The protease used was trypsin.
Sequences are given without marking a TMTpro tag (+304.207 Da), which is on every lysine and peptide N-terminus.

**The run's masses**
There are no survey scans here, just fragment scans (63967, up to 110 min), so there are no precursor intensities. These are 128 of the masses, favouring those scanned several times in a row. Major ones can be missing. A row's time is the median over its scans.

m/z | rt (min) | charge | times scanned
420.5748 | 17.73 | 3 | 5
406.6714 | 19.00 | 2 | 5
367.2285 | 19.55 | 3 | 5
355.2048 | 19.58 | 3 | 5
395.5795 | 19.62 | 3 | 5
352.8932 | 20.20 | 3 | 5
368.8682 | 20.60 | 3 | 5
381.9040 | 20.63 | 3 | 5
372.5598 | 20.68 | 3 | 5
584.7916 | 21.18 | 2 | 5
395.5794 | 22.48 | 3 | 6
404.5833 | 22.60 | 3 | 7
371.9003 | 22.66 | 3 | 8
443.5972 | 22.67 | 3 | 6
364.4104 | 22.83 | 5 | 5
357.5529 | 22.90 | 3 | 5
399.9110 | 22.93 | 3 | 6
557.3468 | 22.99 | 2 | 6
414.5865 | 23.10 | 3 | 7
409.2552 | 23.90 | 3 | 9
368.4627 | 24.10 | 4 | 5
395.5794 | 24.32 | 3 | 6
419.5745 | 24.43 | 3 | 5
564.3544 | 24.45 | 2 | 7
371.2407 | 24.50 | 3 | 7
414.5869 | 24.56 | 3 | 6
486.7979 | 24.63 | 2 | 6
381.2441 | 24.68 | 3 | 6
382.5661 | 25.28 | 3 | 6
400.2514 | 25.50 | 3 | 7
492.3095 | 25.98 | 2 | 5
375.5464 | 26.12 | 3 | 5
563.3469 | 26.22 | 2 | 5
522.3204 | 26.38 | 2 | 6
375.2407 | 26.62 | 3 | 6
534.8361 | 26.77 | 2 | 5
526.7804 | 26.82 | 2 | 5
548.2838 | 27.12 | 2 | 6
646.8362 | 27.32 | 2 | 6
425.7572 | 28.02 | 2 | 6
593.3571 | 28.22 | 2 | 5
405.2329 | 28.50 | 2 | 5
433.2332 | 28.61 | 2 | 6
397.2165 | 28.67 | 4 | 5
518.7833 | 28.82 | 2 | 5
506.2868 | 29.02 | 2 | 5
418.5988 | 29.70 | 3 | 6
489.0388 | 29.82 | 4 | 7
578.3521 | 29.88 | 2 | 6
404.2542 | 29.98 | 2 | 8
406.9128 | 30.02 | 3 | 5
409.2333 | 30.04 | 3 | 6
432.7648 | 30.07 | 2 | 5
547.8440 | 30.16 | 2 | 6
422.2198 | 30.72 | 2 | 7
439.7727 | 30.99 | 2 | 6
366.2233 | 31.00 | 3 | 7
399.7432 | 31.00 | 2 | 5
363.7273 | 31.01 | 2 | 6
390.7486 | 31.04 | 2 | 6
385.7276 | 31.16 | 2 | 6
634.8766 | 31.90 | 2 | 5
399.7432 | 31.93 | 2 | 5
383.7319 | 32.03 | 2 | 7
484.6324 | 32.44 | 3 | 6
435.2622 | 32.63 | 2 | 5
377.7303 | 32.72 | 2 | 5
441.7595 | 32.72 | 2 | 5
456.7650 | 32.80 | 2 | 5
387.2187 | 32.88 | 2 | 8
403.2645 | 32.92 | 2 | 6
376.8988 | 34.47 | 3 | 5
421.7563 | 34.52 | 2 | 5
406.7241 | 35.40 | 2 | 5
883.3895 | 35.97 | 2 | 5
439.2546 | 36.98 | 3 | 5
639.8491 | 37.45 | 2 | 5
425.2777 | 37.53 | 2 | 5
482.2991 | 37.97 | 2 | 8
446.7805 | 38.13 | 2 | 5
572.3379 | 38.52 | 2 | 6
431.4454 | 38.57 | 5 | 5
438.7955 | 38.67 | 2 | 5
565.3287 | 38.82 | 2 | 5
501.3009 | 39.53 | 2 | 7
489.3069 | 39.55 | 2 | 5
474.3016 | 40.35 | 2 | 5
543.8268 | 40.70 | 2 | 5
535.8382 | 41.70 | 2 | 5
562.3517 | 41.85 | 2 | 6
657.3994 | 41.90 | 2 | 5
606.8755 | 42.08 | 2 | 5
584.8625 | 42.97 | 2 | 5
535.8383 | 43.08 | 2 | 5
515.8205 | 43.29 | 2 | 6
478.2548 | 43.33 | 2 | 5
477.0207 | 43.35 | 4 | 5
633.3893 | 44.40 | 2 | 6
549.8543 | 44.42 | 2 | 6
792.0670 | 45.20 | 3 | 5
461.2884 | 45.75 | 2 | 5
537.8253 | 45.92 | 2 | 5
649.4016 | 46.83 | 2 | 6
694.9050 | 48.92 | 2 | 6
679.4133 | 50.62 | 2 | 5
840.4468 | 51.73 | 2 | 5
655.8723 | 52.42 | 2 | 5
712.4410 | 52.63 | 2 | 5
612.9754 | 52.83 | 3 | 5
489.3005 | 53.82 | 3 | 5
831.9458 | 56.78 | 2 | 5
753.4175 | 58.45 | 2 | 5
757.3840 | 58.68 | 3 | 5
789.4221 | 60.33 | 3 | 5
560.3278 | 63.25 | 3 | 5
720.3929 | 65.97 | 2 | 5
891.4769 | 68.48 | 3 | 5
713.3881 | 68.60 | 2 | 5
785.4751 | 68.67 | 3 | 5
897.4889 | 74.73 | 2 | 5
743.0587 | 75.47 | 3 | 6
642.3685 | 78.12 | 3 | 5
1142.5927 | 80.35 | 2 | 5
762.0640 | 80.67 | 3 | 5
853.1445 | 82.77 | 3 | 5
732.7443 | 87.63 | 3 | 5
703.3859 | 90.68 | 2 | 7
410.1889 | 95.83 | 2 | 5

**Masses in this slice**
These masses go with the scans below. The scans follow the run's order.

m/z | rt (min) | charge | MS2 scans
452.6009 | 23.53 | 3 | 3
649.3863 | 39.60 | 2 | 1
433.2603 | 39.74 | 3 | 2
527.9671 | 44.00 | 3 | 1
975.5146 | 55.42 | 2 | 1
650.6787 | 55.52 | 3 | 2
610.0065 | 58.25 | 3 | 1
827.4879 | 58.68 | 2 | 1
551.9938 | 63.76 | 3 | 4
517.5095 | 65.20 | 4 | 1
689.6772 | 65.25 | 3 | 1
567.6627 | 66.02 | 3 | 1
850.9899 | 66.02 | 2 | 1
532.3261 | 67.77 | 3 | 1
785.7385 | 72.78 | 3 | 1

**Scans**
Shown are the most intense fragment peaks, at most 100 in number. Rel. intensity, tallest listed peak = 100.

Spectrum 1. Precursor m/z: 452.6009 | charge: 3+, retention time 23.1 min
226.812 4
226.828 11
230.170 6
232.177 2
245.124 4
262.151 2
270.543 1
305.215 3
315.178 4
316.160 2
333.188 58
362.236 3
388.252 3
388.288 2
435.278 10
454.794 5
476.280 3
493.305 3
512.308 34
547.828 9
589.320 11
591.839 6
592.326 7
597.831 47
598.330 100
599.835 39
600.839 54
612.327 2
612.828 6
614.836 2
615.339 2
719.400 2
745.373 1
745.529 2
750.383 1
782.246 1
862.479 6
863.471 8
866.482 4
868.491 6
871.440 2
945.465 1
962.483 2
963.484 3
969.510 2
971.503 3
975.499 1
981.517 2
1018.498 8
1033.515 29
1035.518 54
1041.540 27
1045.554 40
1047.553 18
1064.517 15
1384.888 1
Fragment ions:
y(2) +SR	262.151
y(3) +A	333.188
b(1) +G	362.236
b(2) +N	476.280
b(3)^2 +K	454.794
b(4)^2 +D	512.308
b(5)^2 +A	547.828
y(2)-NH3	245.124
y(3)-H2O	315.178
y(3)-NH3	316.160
whole tag	305.215
Best hit: GNKDASR [very high, 98%]

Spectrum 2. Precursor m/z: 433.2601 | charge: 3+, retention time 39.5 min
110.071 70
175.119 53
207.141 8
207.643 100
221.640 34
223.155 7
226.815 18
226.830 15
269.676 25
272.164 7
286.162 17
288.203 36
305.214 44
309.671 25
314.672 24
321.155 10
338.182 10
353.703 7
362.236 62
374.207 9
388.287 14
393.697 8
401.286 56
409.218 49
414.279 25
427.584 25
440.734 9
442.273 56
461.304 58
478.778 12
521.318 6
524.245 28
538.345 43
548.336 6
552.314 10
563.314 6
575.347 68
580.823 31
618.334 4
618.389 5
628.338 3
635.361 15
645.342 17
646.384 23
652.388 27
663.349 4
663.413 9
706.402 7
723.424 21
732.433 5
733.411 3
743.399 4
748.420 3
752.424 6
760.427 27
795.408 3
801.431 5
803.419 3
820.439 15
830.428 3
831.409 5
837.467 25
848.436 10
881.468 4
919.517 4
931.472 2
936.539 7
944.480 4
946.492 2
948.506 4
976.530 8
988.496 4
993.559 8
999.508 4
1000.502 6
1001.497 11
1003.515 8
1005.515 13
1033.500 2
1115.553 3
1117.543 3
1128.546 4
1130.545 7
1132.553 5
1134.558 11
Fragment ions:
y(1) +R	175.119
y(2) +I	288.203
y(3) +I	401.286
y(4) +H	538.345
y(4)^2	269.676
y(5) +N	652.388
y(6) +A	723.424
y(7) +N	837.467
y(8) +V	936.539
b(1) +G	362.236
b(2) +V	461.304
b(3) +N	575.347
b(4) +A	646.384
b(5) +N	760.427
y(4)-NH3	521.318
y(5)-NH3	635.361
y(6)-NH3	706.402
y(6)-NH3^2	353.703
y(7)-NH3	820.439
y(8)-NH3	919.517
b(5)-NH3	743.399
b(6)-NH3^2	440.734
a(4)	618.389
a(5)	732.433
parent-NH3^3	427.584
immonium H	110.071
whole tag	305.214
Best hit: GVNANHIIR [very high, 99%]

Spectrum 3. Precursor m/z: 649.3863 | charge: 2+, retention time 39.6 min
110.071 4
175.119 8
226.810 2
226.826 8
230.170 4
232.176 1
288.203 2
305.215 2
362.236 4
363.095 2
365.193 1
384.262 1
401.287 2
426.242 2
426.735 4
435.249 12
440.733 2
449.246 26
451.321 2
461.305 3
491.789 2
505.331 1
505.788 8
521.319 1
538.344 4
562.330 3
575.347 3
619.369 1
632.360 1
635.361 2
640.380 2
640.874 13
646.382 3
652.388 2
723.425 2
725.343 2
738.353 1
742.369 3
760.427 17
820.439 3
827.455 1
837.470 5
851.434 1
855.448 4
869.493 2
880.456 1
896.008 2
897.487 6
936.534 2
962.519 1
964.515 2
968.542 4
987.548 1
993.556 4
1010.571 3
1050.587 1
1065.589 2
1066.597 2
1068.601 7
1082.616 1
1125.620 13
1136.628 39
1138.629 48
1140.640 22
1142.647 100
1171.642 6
The same neutral mass as scan 2, at another charge and at about the same time. Recurring here: scan 2's y(1), y(2), y(3), y(4), y(5), y(6), y(7) and y(8).
Fragment ions:
y(1) +R	175.119
y(2) +I	288.203
y(3) +I	401.287
y(4) +H	538.344
y(5) +N	652.388
y(6) +A	723.425
y(7) +N	837.470
y(8) +V	936.534
b(1) +G	362.236
b(2) +V	461.305
b(3) +N	575.347
b(4) +A	646.382
b(5) +N	760.427
b(6) +H	897.487
b(6)^2	449.246
b(7) +I	1010.571
b(7)^2	505.788
b(8)^2 +I	562.330
y(3)-NH3	384.262
y(4)-NH3	521.319
y(5)-NH3	635.361
y(7)-NH3	820.439
b(6)-NH3	880.456
b(6)-NH3^2	440.733
a(6)	869.493
parent-H2O^2	640.380
parent-NH3^2	640.874
int NHI	365.193
immonium H	110.071
whole tag	305.215
Best hit: GVNANHIIR [very high, 99%]

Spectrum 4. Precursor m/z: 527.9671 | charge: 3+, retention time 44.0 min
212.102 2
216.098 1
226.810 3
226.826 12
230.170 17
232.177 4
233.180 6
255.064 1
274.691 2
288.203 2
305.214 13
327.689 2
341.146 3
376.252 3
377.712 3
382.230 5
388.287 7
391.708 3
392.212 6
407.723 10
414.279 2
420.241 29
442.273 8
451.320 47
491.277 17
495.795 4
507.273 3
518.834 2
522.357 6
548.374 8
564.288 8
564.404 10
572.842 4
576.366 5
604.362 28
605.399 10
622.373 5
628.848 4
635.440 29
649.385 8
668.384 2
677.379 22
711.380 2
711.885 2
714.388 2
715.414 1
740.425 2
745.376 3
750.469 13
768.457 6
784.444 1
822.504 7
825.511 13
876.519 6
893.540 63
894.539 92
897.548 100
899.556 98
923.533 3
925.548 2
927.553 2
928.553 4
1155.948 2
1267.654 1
Fragment ions:
y(1) +K	451.320
y(2) +P	548.374
y(2)^2	274.691
y(3) +G	605.399
y(4) +Y	768.457
b(2) +SD	507.273
b(4) +GI	677.379
b(5)^2 +H	407.723
a(4)	649.385
whole tag	305.214
Best hit: SDGIHYGPK [high, 90%]

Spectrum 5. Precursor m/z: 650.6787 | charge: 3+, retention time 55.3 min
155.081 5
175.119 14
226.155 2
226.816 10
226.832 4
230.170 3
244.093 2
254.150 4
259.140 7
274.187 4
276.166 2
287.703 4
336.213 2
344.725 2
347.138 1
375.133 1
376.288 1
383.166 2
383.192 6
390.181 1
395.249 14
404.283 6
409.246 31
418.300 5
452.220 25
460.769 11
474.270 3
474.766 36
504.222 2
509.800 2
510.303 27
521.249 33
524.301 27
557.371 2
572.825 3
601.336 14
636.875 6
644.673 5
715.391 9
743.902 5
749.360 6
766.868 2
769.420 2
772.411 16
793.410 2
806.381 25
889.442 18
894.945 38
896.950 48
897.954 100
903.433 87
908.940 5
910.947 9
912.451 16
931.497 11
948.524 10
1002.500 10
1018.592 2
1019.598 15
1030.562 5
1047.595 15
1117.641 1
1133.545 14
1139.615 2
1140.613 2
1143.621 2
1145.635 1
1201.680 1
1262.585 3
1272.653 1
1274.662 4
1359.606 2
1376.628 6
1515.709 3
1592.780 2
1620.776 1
Fragment ions:
y(1) +R	175.119
y(2) +T	276.166
y(5) +GGM	521.249
y(7) +VE	749.360
y(8) +G	806.381
y(9) +P	903.433
y(9)^2	452.220
y(10) +V	1002.500
y(11) +M	1133.545
y(12) +E	1262.585
y(13) +N	1376.628
y(14)^2 +R	766.868
b(1) +I	418.300
b(2)^2 +R	287.703
b(3)^2 +N	344.725
b(4)^2 +E	409.246
b(5) +M	948.524
b(5)^2	474.766
b(6) +V	1047.595
b(6)^2	524.301
b(7)^2 +P	572.825
b(8)^2 +G	601.336
b(10)^2 +VE	715.391
b(11)^2 +G	743.902
b(12)^2 +G	772.411
y(2)-NH3	259.140
y(3)-NH3	390.181
y(5)-NH3	504.222
y(13)-NH3	1359.606
y(14)-NH3	1515.709
b(2)-NH3	557.371
b(3)-NH3^2	336.213
b(5)-NH3	931.497
b(6)-NH3	1030.562
a(6)	1019.598
parent-H2O^3	644.673
int PG	155.081
int NE	244.093
int VPG	254.150
int GGMT	347.138
int NEM	375.133
int PGVE	383.192
Best hit: IRNEMVPGVEGGMTR [very high, 99%]

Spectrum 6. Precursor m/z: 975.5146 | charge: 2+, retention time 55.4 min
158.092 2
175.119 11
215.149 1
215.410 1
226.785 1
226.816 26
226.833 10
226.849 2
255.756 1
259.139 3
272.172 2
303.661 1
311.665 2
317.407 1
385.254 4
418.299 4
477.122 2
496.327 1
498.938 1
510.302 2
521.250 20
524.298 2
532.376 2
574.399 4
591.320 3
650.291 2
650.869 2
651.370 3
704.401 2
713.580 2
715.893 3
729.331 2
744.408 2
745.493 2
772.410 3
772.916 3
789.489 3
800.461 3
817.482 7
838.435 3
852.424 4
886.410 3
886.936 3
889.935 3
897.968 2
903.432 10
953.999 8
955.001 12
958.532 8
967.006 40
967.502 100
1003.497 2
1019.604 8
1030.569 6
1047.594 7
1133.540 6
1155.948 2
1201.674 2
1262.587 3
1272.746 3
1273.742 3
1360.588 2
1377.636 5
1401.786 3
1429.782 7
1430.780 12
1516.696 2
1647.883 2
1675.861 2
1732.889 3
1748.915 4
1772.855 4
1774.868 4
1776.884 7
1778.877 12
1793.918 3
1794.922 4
The same neutral mass as scan 5, at another charge and at about the same time. The peaks in common include scan 5's b(1), b(6), b(12)^2, y(1), y(5), y(9), y(11) and y(12).
Fragment ions:
y(1) +R	175.119
y(5)	521.250
y(6) +E	650.291
y(9) +PGV	903.432
y(11) +MV	1133.540
y(12) +E	1262.587
b(1) +I	418.299
b(2) +R	574.399
b(4) +NE	817.482
b(6) +MV	1047.594
b(8) +PG	1201.674
b(9)^2 +V	650.869
b(10) +E	1429.782
b(12)^2 +GG	772.410
y(1)-NH3	158.092
y(2)-NH3	259.139
y(9)-NH3	886.410
b(4)-NH3	800.461
b(6)-NH3	1030.569
a(4)	789.489
a(6)	1019.604
a(10)	1401.786
parent-NH3^2	967.006
b(9)^2 iso1	651.370
b(12)^2 iso1	772.916
Best hit: IRNEMVPGVEGGMTR [very high, 99%]

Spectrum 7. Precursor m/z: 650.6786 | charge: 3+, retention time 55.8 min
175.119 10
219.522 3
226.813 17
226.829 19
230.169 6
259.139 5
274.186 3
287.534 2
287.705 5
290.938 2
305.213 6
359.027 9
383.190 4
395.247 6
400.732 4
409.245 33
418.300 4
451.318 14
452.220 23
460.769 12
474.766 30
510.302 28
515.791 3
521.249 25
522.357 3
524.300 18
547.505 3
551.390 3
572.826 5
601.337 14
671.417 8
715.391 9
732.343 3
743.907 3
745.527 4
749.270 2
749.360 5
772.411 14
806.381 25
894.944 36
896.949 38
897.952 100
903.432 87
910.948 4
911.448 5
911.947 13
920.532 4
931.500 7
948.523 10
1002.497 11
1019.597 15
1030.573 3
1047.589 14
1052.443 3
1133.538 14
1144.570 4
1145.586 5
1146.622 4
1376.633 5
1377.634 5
The same precursor as scan 5 and at about the same time. Recurring here: that scan's y(5), y(7), y(8), y(9), y(9)^2, y(10), y(11) and y(13).
Fragment ions:
y(1) +R	175.119
y(5)	521.249
y(7) +VE	749.360
y(8) +G	806.381
y(9) +P	903.432
y(9)^2	452.220
y(10) +V	1002.497
y(11) +M	1133.538
y(13) +NE	1376.633
b(1) +I	418.300
b(2)^2 +R	287.705
b(4)^2 +NE	409.245
b(5) +M	948.523
b(5)^2	474.766
b(6) +V	1047.589
b(6)^2	524.300
b(7)^2 +P	572.826
b(8)^2 +G	601.337
b(10)^2 +VE	715.391
b(11)^2 +G	743.907
b(12)^2 +G	772.411
y(2)-NH3	259.139
b(3)-NH3	671.417
b(4)-NH3^2	400.732
b(5)-NH3	931.500
b(6)-NH3	1030.573
b(6)-NH3^2	515.791
a(5)	920.532
a(6)	1019.597
int PGVE	383.190
whole tag	305.213
y(13) iso1	1377.634
Best hit: IRNEMVPGVEGGMTR [very high, 99%]

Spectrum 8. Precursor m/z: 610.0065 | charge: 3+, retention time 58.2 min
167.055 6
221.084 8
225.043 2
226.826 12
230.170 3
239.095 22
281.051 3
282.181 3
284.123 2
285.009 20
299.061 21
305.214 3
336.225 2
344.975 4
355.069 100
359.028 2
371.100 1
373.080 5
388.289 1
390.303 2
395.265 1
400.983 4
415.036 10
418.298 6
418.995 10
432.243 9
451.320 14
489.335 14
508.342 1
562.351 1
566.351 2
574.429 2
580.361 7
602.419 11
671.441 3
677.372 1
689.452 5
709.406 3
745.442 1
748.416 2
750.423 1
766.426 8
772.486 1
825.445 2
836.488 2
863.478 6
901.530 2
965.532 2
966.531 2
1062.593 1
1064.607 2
Fragment ions:
y(1) +K	451.320
y(2) +E	580.361
y(3) +E	709.406
y(4) +G	766.426
y(5) +P	863.478
y(5)^2	432.243
b(1) +L	418.298
b(2) +A	489.335
b(3) +I	602.419
b(4) +S	689.452
b(5) +M(ox)	836.488
b(6) +E	965.532
y(2)-H2O	562.351
y(4)-H2O	748.416
b(4)-H2O	671.441
b(5)-CH4SO	772.486
b(6)-CH4SO	901.530
a(1)	390.303
a(3)	574.429
int EPG	284.123
whole tag	305.214
b(6) iso1	966.531
Best hit: LAISM(ox)EPGEEK [very high, 99%]

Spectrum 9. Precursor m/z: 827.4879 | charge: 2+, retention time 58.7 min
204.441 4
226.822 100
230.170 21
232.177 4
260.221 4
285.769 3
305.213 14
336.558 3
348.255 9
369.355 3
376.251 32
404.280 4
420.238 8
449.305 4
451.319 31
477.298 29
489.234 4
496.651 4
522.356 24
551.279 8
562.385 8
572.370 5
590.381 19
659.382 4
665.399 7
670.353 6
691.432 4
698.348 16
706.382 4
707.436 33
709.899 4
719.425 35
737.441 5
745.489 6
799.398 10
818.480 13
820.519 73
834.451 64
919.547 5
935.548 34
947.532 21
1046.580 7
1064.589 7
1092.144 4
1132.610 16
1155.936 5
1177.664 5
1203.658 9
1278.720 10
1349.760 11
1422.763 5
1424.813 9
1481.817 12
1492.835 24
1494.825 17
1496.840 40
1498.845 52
Fragment ions:
y(1) +K	451.319
y(2) +A	522.356
y(4) +GQ	707.436
y(5) +L	820.519
y(6) +D	935.548
y(7) +E	1064.589
y(8) +L	1177.664
y(9) +T	1278.720
b(1) +A	376.251
b(2) +T	477.298
b(3) +L	590.381
b(4) +E	719.425
b(5) +D	834.451
b(6) +L	947.532
b(8) +GQ	1132.610
b(9) +A	1203.658
y(7)-H2O	1046.580
b(3)-H2O	572.370
a(1)	348.255
a(2)	449.305
a(3)	562.385
a(4)	691.432
parent-H2O^2	818.480
whole tag	305.213
Best hit: ATLEDLGQAK [very high, 99%]

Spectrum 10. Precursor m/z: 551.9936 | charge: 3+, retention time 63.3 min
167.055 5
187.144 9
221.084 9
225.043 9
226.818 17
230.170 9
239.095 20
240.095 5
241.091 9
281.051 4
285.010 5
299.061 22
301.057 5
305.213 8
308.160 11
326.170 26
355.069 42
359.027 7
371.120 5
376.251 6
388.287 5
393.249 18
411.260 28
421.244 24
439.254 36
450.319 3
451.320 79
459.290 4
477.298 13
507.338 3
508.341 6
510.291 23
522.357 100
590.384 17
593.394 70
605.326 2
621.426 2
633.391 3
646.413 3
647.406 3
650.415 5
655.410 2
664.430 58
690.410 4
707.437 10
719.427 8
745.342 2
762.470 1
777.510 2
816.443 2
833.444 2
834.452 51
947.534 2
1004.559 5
The same neutral mass as scan 9, in a different charge state, but 5 min later. The peaks in common include scan 9's b(2), b(3), b(4), b(5), b(6), y(1), y(2) and y(4).
Fragment ions:
y(1) +K	451.320
y(2) +A	522.357
y(3) +Q	650.415
y(4) +G	707.437
b(1) +A	376.251
b(2) +T	477.298
b(3) +L	590.384
b(4) +E	719.427
b(5) +D	834.452
b(6) +L	947.534
b(7) +G	1004.559
y(3)-NH3	633.391
y(4)-NH3	690.410
b(2)-H2O	459.290
b(5)-H2O	816.443
whole tag	305.213
Best hit: ATLEDLGQAK [very high, 99%]

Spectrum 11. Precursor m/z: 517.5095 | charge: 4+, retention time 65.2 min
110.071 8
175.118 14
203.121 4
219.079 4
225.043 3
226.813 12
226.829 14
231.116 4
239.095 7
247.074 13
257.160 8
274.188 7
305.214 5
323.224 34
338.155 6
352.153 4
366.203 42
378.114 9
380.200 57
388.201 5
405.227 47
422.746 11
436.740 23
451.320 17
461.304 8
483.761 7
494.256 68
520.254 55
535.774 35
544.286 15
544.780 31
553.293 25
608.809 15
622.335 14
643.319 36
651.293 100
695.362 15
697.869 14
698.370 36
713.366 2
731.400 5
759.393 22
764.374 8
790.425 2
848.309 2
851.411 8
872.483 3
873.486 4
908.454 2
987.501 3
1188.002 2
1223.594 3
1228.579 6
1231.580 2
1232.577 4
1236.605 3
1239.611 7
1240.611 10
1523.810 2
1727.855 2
Fragment ions:
y(1) +R	175.118
y(2) +V	274.188
y(3) +M	405.227
y(4) +D	520.254
y(5) +M	651.293
y(6) +I	764.374
y(7) +S	851.411
b(3) +TSE	622.335
b(4) +H	759.393
b(4)^2	380.200
b(5) +I	872.483
b(5)^2	436.740
b(6) +D	987.501
b(6)^2	494.256
b(7)^2 +T	544.780
b(8)^2 +Q	608.809
y(2)-NH3	257.160
y(3)-NH3	388.201
b(7)-H2O^2	535.774
b(9)-H2O^2	643.319
a(4)	731.400
int MV-CO	203.121
int MD-CO	219.079
int MV	231.116
int MD	247.074
int MDM	378.114
immonium H	110.071
whole tag	305.214
Best hit: TSEHIDTQSIMDMVR [very high, 99%]

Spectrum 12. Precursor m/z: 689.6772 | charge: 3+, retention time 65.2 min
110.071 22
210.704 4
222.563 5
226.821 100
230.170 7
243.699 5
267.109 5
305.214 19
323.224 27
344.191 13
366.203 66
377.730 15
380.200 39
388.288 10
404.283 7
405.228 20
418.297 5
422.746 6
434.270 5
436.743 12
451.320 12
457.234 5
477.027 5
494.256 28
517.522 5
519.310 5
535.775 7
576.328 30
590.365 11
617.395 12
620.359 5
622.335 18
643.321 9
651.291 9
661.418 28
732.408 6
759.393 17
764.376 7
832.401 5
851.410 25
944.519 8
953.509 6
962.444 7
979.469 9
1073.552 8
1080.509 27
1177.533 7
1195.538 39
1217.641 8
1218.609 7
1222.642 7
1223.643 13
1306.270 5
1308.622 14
The same neutral mass as scan 11, in a different charge state and at about the same time. The peaks in common include scan 11's b(4), b(4)^2, b(5)^2, b(6)^2, y(3), y(5), y(6) and y(7).
Fragment ions:
y(3) +MVR	405.228
y(5) +MD	651.291
y(6) +I	764.376
y(7) +S	851.410
y(8) +Q	979.469
y(9) +T	1080.509
y(10) +D	1195.538
y(11) +I	1308.622
b(3) +TSE	622.335
b(4) +H	759.393
b(4)^2	380.200
b(5)^2 +I	436.743
b(6)^2 +D	494.256
y(8)-NH3	962.444
y(10)-H2O	1177.533
b(7)-H2O^2	535.775
b(9)-H2O^2	643.321
immonium H	110.071
whole tag	305.214
Best hit: TSEHIDTQSIMDMVR [very high, 99%]

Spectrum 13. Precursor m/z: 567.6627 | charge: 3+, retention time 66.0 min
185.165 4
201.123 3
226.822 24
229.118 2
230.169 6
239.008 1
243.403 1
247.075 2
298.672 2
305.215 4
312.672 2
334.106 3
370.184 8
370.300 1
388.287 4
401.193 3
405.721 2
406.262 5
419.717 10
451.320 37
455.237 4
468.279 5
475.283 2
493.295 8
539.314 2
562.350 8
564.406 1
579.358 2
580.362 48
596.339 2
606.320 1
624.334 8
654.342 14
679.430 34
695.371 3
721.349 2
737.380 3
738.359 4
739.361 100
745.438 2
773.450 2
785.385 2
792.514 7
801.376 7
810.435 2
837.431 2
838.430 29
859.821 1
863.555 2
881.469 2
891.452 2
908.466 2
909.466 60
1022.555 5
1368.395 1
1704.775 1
Fragment ions:
y(1) +K	451.320
y(2) +E	580.362
y(3) +V	679.430
y(4) +I	792.514
y(5) +A	863.555
b(1) +T	406.262
b(2) +S	493.295
b(3) +M	624.334
b(4) +D	739.361
b(5) +V	838.430
b(6) +A	909.466
b(7) +I	1022.555
y(2)-H2O	562.350
b(2)-H2O	475.283
b(3)-H2O	606.320
b(4)-H2O	721.349
b(6)-H2O	891.452
a(3)	596.339
a(5)	810.435
a(6)	881.469
int VE-CO	201.123
int VE	229.118
int MD	247.075
int SMD	334.106
whole tag	305.215
Best hit: TSMDVAIVEK [very high, 99%]

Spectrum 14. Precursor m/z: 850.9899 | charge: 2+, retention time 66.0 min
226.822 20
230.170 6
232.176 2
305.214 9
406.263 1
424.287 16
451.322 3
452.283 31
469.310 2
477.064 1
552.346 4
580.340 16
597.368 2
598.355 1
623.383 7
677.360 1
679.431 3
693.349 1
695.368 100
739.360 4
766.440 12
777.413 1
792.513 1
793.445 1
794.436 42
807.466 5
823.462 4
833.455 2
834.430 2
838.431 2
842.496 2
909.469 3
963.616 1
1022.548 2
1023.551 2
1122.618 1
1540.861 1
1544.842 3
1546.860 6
The same neutral mass as scan 13, at another charge and at about the same time. Shared peaks include scan 13's b(1), b(4), b(5), b(6), b(7), y(1), y(3) and y(4).
Fragment ions:
y(1) +K	451.322
y(3) +VE	679.431
y(4) +I	792.513
b(1) +T	406.263
b(4) +SMD	739.360
b(5) +V	838.431
b(6) +A	909.469
b(7) +I	1022.548
whole tag	305.214
Best hit: TSMDVAIVEK [moderate, 80%]; else QFVDDLVEK [very low, 10%]

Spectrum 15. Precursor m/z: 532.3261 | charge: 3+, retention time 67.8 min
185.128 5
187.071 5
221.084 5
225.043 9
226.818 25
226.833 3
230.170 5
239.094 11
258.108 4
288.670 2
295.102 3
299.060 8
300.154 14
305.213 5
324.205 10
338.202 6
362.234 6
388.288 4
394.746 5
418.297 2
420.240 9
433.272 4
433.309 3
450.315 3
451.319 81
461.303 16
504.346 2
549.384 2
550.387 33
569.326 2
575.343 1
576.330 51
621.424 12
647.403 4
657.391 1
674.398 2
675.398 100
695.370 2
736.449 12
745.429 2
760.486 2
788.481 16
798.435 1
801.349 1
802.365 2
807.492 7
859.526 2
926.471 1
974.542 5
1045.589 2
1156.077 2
Fragment ions:
y(1) +K	451.319
y(2) +V	550.387
y(3) +A	621.424
y(4) +D	736.449
y(5) +A	807.492
b(1) +G	362.234
b(2) +V	461.303
b(3) +N(deam)	576.330
b(4) +V	675.398
b(5) +L	788.481
b(6) +A	859.526
b(7) +D	974.542
b(8) +A	1045.589
b(4)-H2O	657.391
a(2)	433.309
a(4)	647.403
a(5)	760.486
int LA	185.128
int AD	187.071
int ADA	258.108
int LAD	300.154
whole tag	305.213
Best hit: GVN(deam)VLADAVK [very high, 99%]

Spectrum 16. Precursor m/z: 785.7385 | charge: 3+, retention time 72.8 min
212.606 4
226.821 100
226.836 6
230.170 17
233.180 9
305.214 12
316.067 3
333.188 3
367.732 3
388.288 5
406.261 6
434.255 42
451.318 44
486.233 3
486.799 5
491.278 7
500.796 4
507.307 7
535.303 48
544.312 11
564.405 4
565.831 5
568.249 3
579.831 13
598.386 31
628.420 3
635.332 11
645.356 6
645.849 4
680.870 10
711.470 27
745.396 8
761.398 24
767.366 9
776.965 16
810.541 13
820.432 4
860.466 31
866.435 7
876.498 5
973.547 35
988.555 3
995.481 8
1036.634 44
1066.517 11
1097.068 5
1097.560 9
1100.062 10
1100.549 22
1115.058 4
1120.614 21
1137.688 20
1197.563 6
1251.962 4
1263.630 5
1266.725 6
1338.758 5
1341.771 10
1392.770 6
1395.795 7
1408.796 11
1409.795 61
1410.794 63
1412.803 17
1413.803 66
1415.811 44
Fragment ions:
y(3) +GTR	333.188
y(7)	767.366
y(8) +V	866.435
y(9) +E	995.481
y(10) +A	1066.517
y(11) +M	1197.563
b(8)^2	500.796
b(9)^2 +S	544.312
b(10)^2 +A	579.831
b(11)^2 +M	645.356
b(12)^2 +A	680.870
b(13)^2 +E	745.396
b(9)-H2O^2	535.303
whole tag	305.214
Best hit: RGSGPAGLSAMAEVSEFAGTR [high, 90%]
Probably co-isolated: ETPEVLFK/2 at m/z 785.97, with y(1) 451.318, y(2) 598.386, y(3) 711.470, b(4) 761.398, y(4) 810.541, b(5) 860.466, b(6) 973.547, y(6) 1036.634, b(7) 1120.614, y(7) 1137.688

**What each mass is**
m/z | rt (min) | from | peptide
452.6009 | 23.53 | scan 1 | GNKDASR
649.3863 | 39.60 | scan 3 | GVNANHIIR
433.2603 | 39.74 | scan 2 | GVNANHIIR
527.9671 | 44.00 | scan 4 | SDGIHYGPK
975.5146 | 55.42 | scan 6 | IRNEMVPGVEGGMTR
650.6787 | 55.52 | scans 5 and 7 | IRNEMVPGVEGGMTR
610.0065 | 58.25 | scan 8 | LAISM(ox)EPGEEK
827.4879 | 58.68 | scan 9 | ATLEDLGQAK
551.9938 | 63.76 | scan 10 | ATLEDLGQAK
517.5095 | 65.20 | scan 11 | TSEHIDTQSIMDMVR
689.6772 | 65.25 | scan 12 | TSEHIDTQSIMDMVR
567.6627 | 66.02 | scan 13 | TSMDVAIVEK
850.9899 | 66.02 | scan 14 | TSMDVAIVEK (uncertain)
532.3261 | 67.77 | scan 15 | GVN(deam)VLADAVK
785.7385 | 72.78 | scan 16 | RGSGPAGLSAMAEVSEFAGTR